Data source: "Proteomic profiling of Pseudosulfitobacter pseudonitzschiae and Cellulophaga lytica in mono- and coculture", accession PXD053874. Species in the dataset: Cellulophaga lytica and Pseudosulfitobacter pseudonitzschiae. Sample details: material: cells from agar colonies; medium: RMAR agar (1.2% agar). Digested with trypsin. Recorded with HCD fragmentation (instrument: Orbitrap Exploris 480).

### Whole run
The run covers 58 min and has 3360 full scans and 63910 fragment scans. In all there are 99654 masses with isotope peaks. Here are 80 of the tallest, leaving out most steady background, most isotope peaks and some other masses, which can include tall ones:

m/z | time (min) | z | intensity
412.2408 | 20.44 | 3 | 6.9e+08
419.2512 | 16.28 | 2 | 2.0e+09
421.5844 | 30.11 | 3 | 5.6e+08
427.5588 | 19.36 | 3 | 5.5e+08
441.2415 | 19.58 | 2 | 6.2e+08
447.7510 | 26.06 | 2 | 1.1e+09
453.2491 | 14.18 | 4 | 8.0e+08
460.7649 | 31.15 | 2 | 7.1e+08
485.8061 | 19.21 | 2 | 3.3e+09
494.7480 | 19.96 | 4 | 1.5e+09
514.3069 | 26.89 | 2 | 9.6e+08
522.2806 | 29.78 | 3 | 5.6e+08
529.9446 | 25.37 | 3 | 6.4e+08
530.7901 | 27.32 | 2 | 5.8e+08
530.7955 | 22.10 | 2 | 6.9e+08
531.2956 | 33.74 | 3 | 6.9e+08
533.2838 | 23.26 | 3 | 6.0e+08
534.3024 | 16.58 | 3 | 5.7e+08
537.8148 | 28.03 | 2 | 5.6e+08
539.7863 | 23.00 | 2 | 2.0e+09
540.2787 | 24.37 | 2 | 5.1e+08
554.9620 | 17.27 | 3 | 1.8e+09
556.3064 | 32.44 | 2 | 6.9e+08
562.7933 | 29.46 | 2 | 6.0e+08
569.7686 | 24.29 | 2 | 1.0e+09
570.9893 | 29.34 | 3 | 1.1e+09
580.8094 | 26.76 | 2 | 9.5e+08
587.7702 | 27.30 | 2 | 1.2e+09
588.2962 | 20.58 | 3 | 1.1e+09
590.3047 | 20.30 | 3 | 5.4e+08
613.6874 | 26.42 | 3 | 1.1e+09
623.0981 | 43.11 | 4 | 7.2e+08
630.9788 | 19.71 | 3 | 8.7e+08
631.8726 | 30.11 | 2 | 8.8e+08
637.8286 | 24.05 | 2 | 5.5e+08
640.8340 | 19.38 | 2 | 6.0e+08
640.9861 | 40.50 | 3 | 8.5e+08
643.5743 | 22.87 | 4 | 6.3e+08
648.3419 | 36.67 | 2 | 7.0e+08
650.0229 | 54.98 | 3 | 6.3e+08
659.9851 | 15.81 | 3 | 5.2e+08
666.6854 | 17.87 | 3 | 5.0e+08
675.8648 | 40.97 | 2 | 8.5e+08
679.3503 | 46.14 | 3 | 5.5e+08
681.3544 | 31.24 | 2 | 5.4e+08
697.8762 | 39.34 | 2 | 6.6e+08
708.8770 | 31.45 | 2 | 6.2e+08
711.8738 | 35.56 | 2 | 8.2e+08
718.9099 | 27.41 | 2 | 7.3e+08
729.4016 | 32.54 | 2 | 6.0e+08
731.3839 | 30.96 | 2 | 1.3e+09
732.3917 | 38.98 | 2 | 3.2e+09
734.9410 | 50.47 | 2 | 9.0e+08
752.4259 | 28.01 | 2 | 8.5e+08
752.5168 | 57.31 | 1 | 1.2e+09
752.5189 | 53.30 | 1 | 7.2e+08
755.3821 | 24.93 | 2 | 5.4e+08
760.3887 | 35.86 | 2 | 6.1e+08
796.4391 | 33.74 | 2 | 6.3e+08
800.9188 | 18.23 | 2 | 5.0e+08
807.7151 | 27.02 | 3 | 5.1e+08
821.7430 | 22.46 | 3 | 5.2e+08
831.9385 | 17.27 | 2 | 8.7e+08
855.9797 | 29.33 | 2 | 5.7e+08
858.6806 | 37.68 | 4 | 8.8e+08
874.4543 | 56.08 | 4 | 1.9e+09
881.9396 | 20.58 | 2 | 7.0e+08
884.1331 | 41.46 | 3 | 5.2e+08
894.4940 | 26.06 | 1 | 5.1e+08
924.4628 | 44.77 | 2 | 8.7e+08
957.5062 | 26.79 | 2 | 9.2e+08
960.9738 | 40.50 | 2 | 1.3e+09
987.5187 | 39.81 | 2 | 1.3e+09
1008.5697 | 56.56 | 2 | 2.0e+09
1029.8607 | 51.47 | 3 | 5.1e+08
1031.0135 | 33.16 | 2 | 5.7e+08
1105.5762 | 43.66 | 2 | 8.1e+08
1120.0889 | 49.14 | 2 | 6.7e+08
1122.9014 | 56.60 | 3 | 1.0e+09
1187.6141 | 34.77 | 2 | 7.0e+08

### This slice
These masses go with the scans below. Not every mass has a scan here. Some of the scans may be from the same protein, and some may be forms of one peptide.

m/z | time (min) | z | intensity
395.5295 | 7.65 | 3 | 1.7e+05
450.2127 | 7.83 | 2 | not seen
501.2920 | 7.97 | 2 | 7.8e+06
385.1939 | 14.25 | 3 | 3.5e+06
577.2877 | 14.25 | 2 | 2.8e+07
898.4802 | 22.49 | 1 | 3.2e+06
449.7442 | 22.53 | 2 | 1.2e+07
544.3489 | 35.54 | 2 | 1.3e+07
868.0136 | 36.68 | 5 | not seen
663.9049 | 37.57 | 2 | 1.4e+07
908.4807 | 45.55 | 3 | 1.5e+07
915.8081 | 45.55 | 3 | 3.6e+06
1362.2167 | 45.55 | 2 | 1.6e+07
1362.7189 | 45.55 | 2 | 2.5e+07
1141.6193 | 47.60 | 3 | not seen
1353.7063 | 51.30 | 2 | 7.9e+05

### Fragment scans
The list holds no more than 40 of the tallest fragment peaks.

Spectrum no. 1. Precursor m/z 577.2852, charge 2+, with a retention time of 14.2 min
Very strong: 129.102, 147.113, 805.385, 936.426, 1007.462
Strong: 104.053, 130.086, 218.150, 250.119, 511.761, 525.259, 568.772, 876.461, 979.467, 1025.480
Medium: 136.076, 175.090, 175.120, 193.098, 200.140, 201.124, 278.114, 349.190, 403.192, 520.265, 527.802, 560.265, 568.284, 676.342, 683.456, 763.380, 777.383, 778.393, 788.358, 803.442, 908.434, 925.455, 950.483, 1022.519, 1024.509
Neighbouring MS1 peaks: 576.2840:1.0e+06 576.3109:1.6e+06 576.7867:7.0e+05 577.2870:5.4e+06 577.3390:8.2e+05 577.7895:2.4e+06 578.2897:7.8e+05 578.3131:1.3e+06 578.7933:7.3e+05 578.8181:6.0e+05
Rank 1: NYIREEMAK 90%
Protein: Orotate phosphoribosyltransferase (pyrE, F0RAL1)
Ion assignments: 104.053 -> Imm-M, 129.102 -> y1-18, 130.086 -> y1-17, 136.076 -> Imm-Y, 147.113 -> y1, 200.140 -> y2-18, 201.124 -> y2-17, 218.150 -> y2, 250.119 -> a2, 278.114 -> b2, 349.190 -> y3, 403.192 -> b6^2, 520.265 -> y8^2, 568.284 -> precursor-18^2, 568.772 -> precursor-17^2, 676.342 -> b5, 763.380 -> y6, 788.358 -> b6-17, 805.385 -> b6, 876.461 -> y7, 908.434 -> a7, 936.426 -> b7, 979.467 -> a8, 1007.462 -> b8

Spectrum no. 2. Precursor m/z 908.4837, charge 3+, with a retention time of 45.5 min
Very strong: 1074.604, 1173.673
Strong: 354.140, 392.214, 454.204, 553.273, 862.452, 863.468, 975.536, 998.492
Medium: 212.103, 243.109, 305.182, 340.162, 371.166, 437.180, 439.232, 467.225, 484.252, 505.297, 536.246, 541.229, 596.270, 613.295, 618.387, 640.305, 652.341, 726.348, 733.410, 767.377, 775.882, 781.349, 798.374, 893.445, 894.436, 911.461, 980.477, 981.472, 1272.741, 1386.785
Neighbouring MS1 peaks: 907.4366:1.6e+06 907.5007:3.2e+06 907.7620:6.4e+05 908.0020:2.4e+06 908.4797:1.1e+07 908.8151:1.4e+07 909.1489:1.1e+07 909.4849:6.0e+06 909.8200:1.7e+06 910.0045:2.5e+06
Rank 1: QNQIEGQLSPNQNVVVIEDLISTGK 99%
Protein: Orotate phosphoribosyltransferase (pyrE, F0RAL1)
Ion assignments: 212.103 -> int(PN), 243.109 -> b2, 305.182 -> y3, 340.162 -> int(PNQ), 354.140 -> b3-17, 371.166 -> b3, 392.214 -> y4, 454.204 -> int(PNQN), 467.225 -> b4-17, 484.252 -> b4, 505.297 -> y5, 553.273 -> int(PNQNV), 596.270 -> b5-17, 613.295 -> b5, 618.387 -> y6, 652.341 -> int(PNQNVV), 733.410 -> y7, 781.349 -> b7-17, 798.374 -> b7, 862.452 -> y8, 863.468 -> y16^2, 893.445 -> b8-18, 894.436 -> b8-17, 911.461 -> b8, 975.536 -> y9, 980.477 -> b9-18, 981.472 -> b9-17, 998.492 -> b9, 1074.604 -> y10, 1173.673 -> y11, 1272.741 -> y12, 1386.785 -> y13

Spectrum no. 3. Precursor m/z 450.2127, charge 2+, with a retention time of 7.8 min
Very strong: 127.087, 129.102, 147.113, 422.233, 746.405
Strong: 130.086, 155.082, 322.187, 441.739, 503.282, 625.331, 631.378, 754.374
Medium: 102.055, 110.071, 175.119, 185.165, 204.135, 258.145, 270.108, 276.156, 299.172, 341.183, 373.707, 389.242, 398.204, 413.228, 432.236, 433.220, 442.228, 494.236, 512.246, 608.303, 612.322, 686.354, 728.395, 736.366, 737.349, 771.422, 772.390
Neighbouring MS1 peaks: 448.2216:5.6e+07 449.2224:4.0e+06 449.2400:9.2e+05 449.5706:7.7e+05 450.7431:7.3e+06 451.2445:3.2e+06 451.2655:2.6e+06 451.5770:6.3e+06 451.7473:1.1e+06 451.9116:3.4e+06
Rank 1: unknown

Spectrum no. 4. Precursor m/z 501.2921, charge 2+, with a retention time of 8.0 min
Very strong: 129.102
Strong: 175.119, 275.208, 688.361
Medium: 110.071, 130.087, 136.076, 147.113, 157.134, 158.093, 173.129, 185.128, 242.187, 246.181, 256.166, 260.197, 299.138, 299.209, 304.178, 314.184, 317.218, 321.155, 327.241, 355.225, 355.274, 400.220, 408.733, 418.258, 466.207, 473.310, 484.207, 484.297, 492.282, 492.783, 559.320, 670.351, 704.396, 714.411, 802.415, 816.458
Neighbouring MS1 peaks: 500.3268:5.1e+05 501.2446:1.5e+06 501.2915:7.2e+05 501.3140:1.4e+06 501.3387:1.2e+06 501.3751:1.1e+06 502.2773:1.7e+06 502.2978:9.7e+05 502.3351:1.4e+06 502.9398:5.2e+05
Rank 1: ALKEAGANVK via the M+1 peak 90%
Protein: Orotate phosphoribosyltransferase (pyrE, F0RAL1)
Ion assignments: 129.102 -> y1-18, 130.087 -> y1-17, 147.113 -> y1, 157.134 -> a2, 185.128 -> b2, 246.181 -> y2, 400.220 -> y8-17^2, 408.733 -> y8^2, 492.282 -> precursor-17^2, 492.783 -> precursor-17^2 M+1, 559.320 -> y6, 670.351 -> y7-18, 688.361 -> y7, 816.458 -> y8

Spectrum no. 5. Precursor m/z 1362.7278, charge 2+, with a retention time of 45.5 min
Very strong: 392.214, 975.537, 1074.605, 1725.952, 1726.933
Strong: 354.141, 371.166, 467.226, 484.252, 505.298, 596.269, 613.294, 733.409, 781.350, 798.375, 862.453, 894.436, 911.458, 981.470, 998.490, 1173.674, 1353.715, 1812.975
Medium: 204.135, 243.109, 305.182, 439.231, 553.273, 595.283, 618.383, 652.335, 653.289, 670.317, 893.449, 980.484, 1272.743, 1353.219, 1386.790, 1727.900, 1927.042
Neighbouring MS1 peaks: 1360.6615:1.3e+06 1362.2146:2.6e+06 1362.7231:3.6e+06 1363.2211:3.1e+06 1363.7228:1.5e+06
Rank 1: QNQIEGQLSPNQNVVVIEDLISTGK via the M+1 peak 90%
Protein: Orotate phosphoribosyltransferase (pyrE, F0RAL1)
Ion assignments: 204.135 -> y2, 243.109 -> b2, 305.182 -> y3, 354.141 -> b3-17, 371.166 -> b3, 392.214 -> y4, 467.226 -> b4-17, 484.252 -> b4, 505.298 -> y5, 553.273 -> int(PNQNV), 595.283 -> b5-18, 596.269 -> b5-17, 613.294 -> b5, 618.383 -> y6, 653.289 -> b6-17, 670.317 -> b6, 733.409 -> y7, 781.350 -> b7-17, 798.375 -> b7, 862.453 -> y8, 893.449 -> b8-18, 894.436 -> b8-17, 911.458 -> b8, 975.537 -> y9, 980.484 -> b9-18, 981.470 -> b9-17, 998.490 -> b9, 1074.605 -> y10, 1173.674 -> y11, 1272.743 -> y12, 1353.219 -> precursor-18^2, 1353.715 -> precursor-18^2 M+1, 1386.790 -> y13, 1725.952 -> y16, 1812.975 -> y17

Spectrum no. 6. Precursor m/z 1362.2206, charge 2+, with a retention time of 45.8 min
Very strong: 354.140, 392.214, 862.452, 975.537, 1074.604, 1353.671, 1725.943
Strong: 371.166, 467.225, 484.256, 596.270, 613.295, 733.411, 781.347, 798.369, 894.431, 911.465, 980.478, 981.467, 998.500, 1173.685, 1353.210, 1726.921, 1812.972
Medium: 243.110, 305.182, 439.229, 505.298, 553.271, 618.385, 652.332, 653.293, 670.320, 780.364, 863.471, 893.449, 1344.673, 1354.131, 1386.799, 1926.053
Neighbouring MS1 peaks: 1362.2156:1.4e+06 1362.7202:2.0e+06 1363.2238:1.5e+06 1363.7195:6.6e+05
Same neutral mass as scan 2, in a different charge state and at about the same time. The peaks in common include that scan's y6, y7, y8, y9, y10, y11, y13 and y16^2.
Rank 1: QNQIEGQLSPNQNVVVIEDLISTGK 99%
Protein: Orotate phosphoribosyltransferase (pyrE, F0RAL1)
Ion assignments: 243.110 -> b2, 305.182 -> y3, 354.140 -> b3-17, 371.166 -> b3, 392.214 -> y4, 467.225 -> b4-17, 484.256 -> b4, 505.298 -> y5, 553.271 -> int(PNQNV), 596.270 -> b5-17, 613.295 -> b5, 618.385 -> y6, 653.293 -> b6-17, 670.320 -> b6, 733.411 -> y7, 780.364 -> b7-18, 781.347 -> b7-17, 798.369 -> b7, 862.452 -> y8, 863.471 -> y16^2, 893.449 -> b8-18, 894.431 -> b8-17, 911.465 -> b8, 975.537 -> y9, 980.478 -> b9-18, 981.467 -> b9-17, 998.500 -> b9, 1074.604 -> y10, 1173.685 -> y11, 1353.210 -> precursor-18^2, 1386.799 -> y13, 1725.943 -> y16, 1812.972 -> y17, 1926.053 -> y18

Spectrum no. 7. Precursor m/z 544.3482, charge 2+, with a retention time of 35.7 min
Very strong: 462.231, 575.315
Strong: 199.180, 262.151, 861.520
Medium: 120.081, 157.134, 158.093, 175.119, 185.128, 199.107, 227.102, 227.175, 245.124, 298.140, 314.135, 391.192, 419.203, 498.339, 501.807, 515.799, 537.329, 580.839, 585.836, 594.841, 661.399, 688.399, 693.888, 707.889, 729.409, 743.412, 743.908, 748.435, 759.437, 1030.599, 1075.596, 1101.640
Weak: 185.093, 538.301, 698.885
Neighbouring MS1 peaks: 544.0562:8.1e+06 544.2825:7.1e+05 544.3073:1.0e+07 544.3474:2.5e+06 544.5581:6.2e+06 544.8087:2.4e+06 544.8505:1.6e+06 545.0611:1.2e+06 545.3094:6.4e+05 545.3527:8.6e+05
Rank 1: IILSYPIIR 99%
Protein: Orotate phosphoribosyltransferase (pyrE, F0RAL1)
Ion assignments: 158.093 -> y1-17, 175.119 -> y1, 199.180 -> a2, 227.175 -> b2, 498.339 -> y4, 661.399 -> y5, 748.435 -> y6, 861.520 -> y7
Probably mixed in: RFDKISIGLASPEAILAESR, 4+, precursor 544.06. Ions: 262.151 -> y2, 391.192 -> y3, 419.203 -> b3, 462.231 -> y4, 575.315 -> y5, 688.399 -> y6, 759.437 -> y7, 1030.599 -> b9, 1101.640 -> b10

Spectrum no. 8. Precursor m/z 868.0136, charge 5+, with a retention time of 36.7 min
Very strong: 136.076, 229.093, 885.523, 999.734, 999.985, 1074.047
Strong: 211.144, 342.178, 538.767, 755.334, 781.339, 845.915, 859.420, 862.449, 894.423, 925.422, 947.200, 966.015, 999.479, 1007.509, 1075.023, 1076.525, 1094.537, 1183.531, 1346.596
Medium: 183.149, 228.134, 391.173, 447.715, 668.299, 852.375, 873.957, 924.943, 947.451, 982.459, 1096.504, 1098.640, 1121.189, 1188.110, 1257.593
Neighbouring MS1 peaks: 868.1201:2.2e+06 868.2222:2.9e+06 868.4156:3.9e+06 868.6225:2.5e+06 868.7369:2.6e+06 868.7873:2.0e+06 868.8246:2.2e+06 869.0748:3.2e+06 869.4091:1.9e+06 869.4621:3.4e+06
Rank 1: unassigned

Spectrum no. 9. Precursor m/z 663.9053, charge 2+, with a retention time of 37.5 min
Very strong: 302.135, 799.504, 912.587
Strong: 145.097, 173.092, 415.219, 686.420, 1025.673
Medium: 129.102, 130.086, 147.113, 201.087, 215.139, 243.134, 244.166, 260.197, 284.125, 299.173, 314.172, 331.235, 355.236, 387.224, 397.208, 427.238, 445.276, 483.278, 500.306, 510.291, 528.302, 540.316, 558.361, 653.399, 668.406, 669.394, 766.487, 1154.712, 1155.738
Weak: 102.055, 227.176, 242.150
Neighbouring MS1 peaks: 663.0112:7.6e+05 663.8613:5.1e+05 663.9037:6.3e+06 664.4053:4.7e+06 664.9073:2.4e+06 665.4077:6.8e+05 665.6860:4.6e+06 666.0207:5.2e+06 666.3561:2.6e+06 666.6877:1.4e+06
Rank 1: TAELLLQINAIK 99%
Protein: Orotate phosphoribosyltransferase (pyrE, F0RAL1)
Ion assignments: 102.055 -> Imm-E, 129.102 -> y1-18, 130.086 -> y1-17, 145.097 -> a2, 147.113 -> y1, 173.092 -> b2, 201.087 -> int(AE), 215.139 -> int(EL-28), 227.176 -> int(LL), 242.150 -> int(LQ), 243.134 -> int(EL), 260.197 -> y2, 284.125 -> b3-18, 299.173 -> int(INA), 302.135 -> b3, 314.172 -> int(AEL), 331.235 -> y3, 355.236 -> int(LLQ), 387.224 -> a4, 397.208 -> b4-18, 415.219 -> b4, 445.276 -> y4, 500.306 -> a5, 510.291 -> b5-18, 528.302 -> b5, 558.361 -> y5, 669.394 -> y6-17, 686.420 -> y6, 799.504 -> y7, 912.587 -> y8, 1025.673 -> y9, 1154.712 -> y10

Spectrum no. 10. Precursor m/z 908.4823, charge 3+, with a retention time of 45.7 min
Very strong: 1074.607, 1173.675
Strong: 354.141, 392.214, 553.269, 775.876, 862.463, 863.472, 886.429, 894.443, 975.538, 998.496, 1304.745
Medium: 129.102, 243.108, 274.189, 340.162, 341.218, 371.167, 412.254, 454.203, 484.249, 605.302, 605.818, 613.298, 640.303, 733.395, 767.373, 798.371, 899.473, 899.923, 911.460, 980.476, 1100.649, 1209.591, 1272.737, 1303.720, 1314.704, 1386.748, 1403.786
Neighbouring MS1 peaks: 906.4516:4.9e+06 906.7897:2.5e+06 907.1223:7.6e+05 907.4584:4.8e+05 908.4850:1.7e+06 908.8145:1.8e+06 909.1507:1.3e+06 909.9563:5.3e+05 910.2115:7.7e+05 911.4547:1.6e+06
Same neutral mass as scan 6, in a different charge state and at about the same time. The peaks in common include scan 6's b9, y4, y7, y8, y9, y10, y11 and y16^2.
Rank 1: QNQIEGQLSPNQNVVVIEDLISTGK 98%
Protein: Orotate phosphoribosyltransferase (pyrE, F0RAL1)
Ion assignments: 129.102 -> y1-18, 243.108 -> b2, 340.162 -> int(PNQ), 354.141 -> b3-17, 371.167 -> b3, 392.214 -> y4, 412.254 -> int(NVVV), 454.203 -> int(PNQN), 484.249 -> b4, 613.298 -> b5, 733.395 -> y7, 798.371 -> b7, 862.463 -> y8, 863.472 -> y16^2, 894.443 -> b8-17, 911.460 -> b8, 975.538 -> y9, 980.476 -> b9-18, 998.496 -> b9, 1074.607 -> y10, 1173.675 -> y11, 1209.591 -> b11, 1272.737 -> y12

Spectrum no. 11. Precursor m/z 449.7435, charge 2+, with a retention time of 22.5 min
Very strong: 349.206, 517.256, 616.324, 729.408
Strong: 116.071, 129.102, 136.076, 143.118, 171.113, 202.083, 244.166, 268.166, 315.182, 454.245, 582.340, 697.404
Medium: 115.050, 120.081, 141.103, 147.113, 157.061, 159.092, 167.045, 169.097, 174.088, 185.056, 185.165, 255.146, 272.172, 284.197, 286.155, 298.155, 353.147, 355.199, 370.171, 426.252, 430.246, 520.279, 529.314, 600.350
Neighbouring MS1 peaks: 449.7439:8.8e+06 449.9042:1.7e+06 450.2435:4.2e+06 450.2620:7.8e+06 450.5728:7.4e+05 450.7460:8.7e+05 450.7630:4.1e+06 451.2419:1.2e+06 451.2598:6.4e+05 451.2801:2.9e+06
Rank 1: SNPAVWKP 99%
Protein: Orotate phosphoribosyltransferase (pyrE, F0RAL1)
Ion assignments: 116.071 -> y1, 159.092 -> Imm-W, 174.088 -> a2, 185.056 -> b2-17, 202.083 -> b2, 244.166 -> y2, 268.166 -> int(PAV), 349.206 -> y6^2, 353.147 -> b4-17, 370.171 -> b4, 430.246 -> y3, 454.245 -> int(PAVW), 529.314 -> y4, 582.340 -> int(PAVWK), 600.350 -> y5, 697.404 -> y6
Probably mixed in: AVIVNMPR, 2+, precursor 450.26. Ions: 171.113 -> b2, 272.172 -> y2, 284.197 -> b3, 517.256 -> y4, 616.324 -> y5, 729.408 -> y6

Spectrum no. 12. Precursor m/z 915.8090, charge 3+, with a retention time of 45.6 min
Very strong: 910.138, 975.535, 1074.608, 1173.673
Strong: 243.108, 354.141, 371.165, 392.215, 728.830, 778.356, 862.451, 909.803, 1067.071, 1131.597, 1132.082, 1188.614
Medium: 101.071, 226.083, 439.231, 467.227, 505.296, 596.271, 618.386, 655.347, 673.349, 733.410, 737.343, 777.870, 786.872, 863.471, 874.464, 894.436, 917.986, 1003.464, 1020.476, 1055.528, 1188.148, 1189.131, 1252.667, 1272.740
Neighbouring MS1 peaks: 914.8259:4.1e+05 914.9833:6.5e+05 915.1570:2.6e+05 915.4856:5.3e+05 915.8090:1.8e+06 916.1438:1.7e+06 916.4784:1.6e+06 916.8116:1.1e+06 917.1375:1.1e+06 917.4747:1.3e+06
Rank 1: no confident match

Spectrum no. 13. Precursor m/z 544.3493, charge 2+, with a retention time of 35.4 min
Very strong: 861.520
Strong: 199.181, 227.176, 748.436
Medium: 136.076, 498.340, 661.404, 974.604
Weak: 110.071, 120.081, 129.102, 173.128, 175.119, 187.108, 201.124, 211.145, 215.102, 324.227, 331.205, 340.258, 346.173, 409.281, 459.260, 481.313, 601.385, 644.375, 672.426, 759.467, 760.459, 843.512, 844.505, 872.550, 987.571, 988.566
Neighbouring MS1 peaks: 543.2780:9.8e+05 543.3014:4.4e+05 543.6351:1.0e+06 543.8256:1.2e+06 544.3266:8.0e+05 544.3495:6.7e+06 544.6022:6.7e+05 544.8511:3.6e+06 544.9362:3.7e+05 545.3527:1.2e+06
The same precursor as scan 7 and at about the same time. The peaks in common include scan 7's b2, y1, y4, y5, y6 and y7.
Rank 1: IILSYPIIR 99%
Protein: Orotate phosphoribosyltransferase (pyrE, F0RAL1)
Ion assignments: 136.076 -> Imm-Y, 173.128 -> int(LS-28), 175.119 -> y1, 199.181 -> a2, 201.124 -> int(LS), 211.145 -> int(PI), 227.176 -> b2, 324.227 -> int(PII), 331.205 -> y5^2, 340.258 -> b3, 409.281 -> b4-18, 481.313 -> y4-17, 498.340 -> y4, 644.375 -> y5-17, 661.404 -> y5, 748.436 -> y6, 843.512 -> y7-18, 861.520 -> y7, 974.604 -> y8

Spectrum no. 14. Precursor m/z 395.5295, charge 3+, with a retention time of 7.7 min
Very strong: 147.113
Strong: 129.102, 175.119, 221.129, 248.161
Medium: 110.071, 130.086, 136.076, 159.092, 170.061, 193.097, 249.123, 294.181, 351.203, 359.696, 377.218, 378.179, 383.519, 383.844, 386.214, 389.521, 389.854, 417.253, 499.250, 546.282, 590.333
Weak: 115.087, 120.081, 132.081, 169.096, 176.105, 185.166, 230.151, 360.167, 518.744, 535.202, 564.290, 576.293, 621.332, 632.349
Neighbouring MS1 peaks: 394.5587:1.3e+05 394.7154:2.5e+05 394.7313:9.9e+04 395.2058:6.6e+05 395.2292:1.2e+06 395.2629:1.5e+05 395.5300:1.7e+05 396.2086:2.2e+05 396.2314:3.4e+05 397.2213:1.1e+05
Rank 1: unidentified

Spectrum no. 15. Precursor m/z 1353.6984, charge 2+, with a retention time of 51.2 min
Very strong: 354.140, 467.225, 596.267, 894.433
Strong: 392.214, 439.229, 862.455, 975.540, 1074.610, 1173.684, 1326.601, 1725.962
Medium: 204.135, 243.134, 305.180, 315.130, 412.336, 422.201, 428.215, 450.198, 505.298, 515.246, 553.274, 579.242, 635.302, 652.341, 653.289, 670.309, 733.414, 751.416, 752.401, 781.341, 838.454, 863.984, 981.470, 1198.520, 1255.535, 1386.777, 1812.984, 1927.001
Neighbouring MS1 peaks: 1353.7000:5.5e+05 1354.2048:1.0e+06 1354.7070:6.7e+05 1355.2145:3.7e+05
Compared with scan 10, this peptide measures about 17.04 Da lighter. Recurring here: scan 10's y4, y8, y9, y10 and y11. Moved by the same mass: that scan's b5 to 596.267, b7 to 781.341, b8 to 894.433, b9 to 981.470.
Rank 1: [Gln->pyro-Glu]-QNQIEGQLSPNQNVVVIEDLISTGK 99%
Protein: Orotate phosphoribosyltransferase (pyrE, F0RAL1)
Ion assignments: 204.135 -> y2, 243.134 -> int(IE), 305.180 -> y3, 315.130 -> int(EGQ), 354.140 -> b3, 392.214 -> y4, 428.215 -> int(QIEG), 439.229 -> a4, 450.198 -> b4-17, 467.225 -> b4, 505.298 -> y5, 553.274 -> int(PNQNV), 579.242 -> b5-17, 596.267 -> b5, 652.341 -> int(PNQNVV), 653.289 -> b6, 733.414 -> y7, 781.341 -> b7, 862.455 -> y8, 894.433 -> b8, 975.540 -> y9, 981.470 -> b9, 1074.610 -> y10, 1173.684 -> y11, 1386.777 -> y13, 1725.962 -> y16, 1812.984 -> y17

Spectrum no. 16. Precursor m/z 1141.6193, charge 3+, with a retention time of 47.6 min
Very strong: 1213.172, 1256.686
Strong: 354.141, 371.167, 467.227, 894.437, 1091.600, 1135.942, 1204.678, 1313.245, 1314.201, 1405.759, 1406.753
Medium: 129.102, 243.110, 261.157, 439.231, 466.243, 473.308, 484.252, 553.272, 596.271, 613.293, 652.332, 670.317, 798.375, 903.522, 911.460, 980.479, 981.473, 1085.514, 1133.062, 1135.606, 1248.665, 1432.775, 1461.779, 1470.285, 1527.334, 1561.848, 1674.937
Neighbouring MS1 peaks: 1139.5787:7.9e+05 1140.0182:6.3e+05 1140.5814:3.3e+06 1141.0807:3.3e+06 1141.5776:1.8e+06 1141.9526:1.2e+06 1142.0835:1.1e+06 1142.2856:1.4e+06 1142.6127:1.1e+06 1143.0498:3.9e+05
Compared with scan 2, the neutral mass is about 699.41 Da heavier. Shared peaks include that scan's b2, b3, b4, b5, b7 and b8. Moved by the same mass, divided by the ion's charge: that scan's y4 to 1091.600 (y11 here), y5 to 1204.678 (y12 here), y8 to 1561.848 (y15 here), y9 to 1674.937 (y16 here), y16^2 to 1213.172 (y23^2 here).
Rank 1: QNQIEGQLSPNQNVVVIEDLISTGKSSLNAVK 90%
Protein: Orotate phosphoribosyltransferase (pyrE, F0RAL1)
Ion assignments: 129.102 -> y1-18, 243.110 -> b2, 354.141 -> b3-17, 371.167 -> b3, 466.243 -> b4-18, 467.227 -> b4-17, 484.252 -> b4, 553.272 -> int(PNQNV), 596.271 -> b5-17, 613.293 -> b5, 670.317 -> b6, 798.375 -> b7, 894.437 -> b8-17, 903.522 -> y9, 911.460 -> b8, 980.479 -> b9-18, 981.473 -> b9-17, 1091.600 -> y11, 1135.606 -> precursor-18^3, 1135.942 -> precursor-17^3, 1204.678 -> y12, 1213.172 -> y23^2, 1256.686 -> y24^2, 1313.245 -> y25^2, 1405.759 -> y27^2, 1461.779 -> y28-17^2, 1470.285 -> y28^2, 1561.848 -> y15, 1674.937 -> y16

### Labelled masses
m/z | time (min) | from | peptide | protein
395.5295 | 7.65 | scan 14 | unlabelled | -
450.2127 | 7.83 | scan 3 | unlabelled | -
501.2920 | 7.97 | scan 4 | ALKEAGANVK via the M+1 peak | pyrE
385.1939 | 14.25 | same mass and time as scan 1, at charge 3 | NYIREEMAK | pyrE
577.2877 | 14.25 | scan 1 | NYIREEMAK | pyrE
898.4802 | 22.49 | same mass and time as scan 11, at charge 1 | SNPAVWKP | pyrE
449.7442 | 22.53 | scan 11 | SNPAVWKP | pyrE
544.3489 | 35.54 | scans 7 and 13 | IILSYPIIR | pyrE
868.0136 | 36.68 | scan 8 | unlabelled | -
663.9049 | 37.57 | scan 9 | TAELLLQINAIK | pyrE
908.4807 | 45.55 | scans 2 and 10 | QNQIEGQLSPNQNVVVIEDLISTGK | pyrE
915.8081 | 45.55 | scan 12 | unlabelled | -
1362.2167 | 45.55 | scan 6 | QNQIEGQLSPNQNVVVIEDLISTGK | pyrE
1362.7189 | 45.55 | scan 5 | QNQIEGQLSPNQNVVVIEDLISTGK via the M+1 peak | pyrE
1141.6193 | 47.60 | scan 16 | QNQIEGQLSPNQNVVVIEDLISTGKSSLNAVK | pyrE
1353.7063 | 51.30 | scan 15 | [Gln->pyro-Glu]-QNQIEGQLSPNQNVVVIEDLISTGK | pyrE

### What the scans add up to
- Scans 1, 2, 4, 5, 6, 7, 9, 10, 11, 13, 15 and 16: 7 peptides of Orotate phosphoribosyltransferase (pyrE, F0RAL1). These scans cover residues 11-22, 45-62, 109-150 and 206-213 of its 213 residues.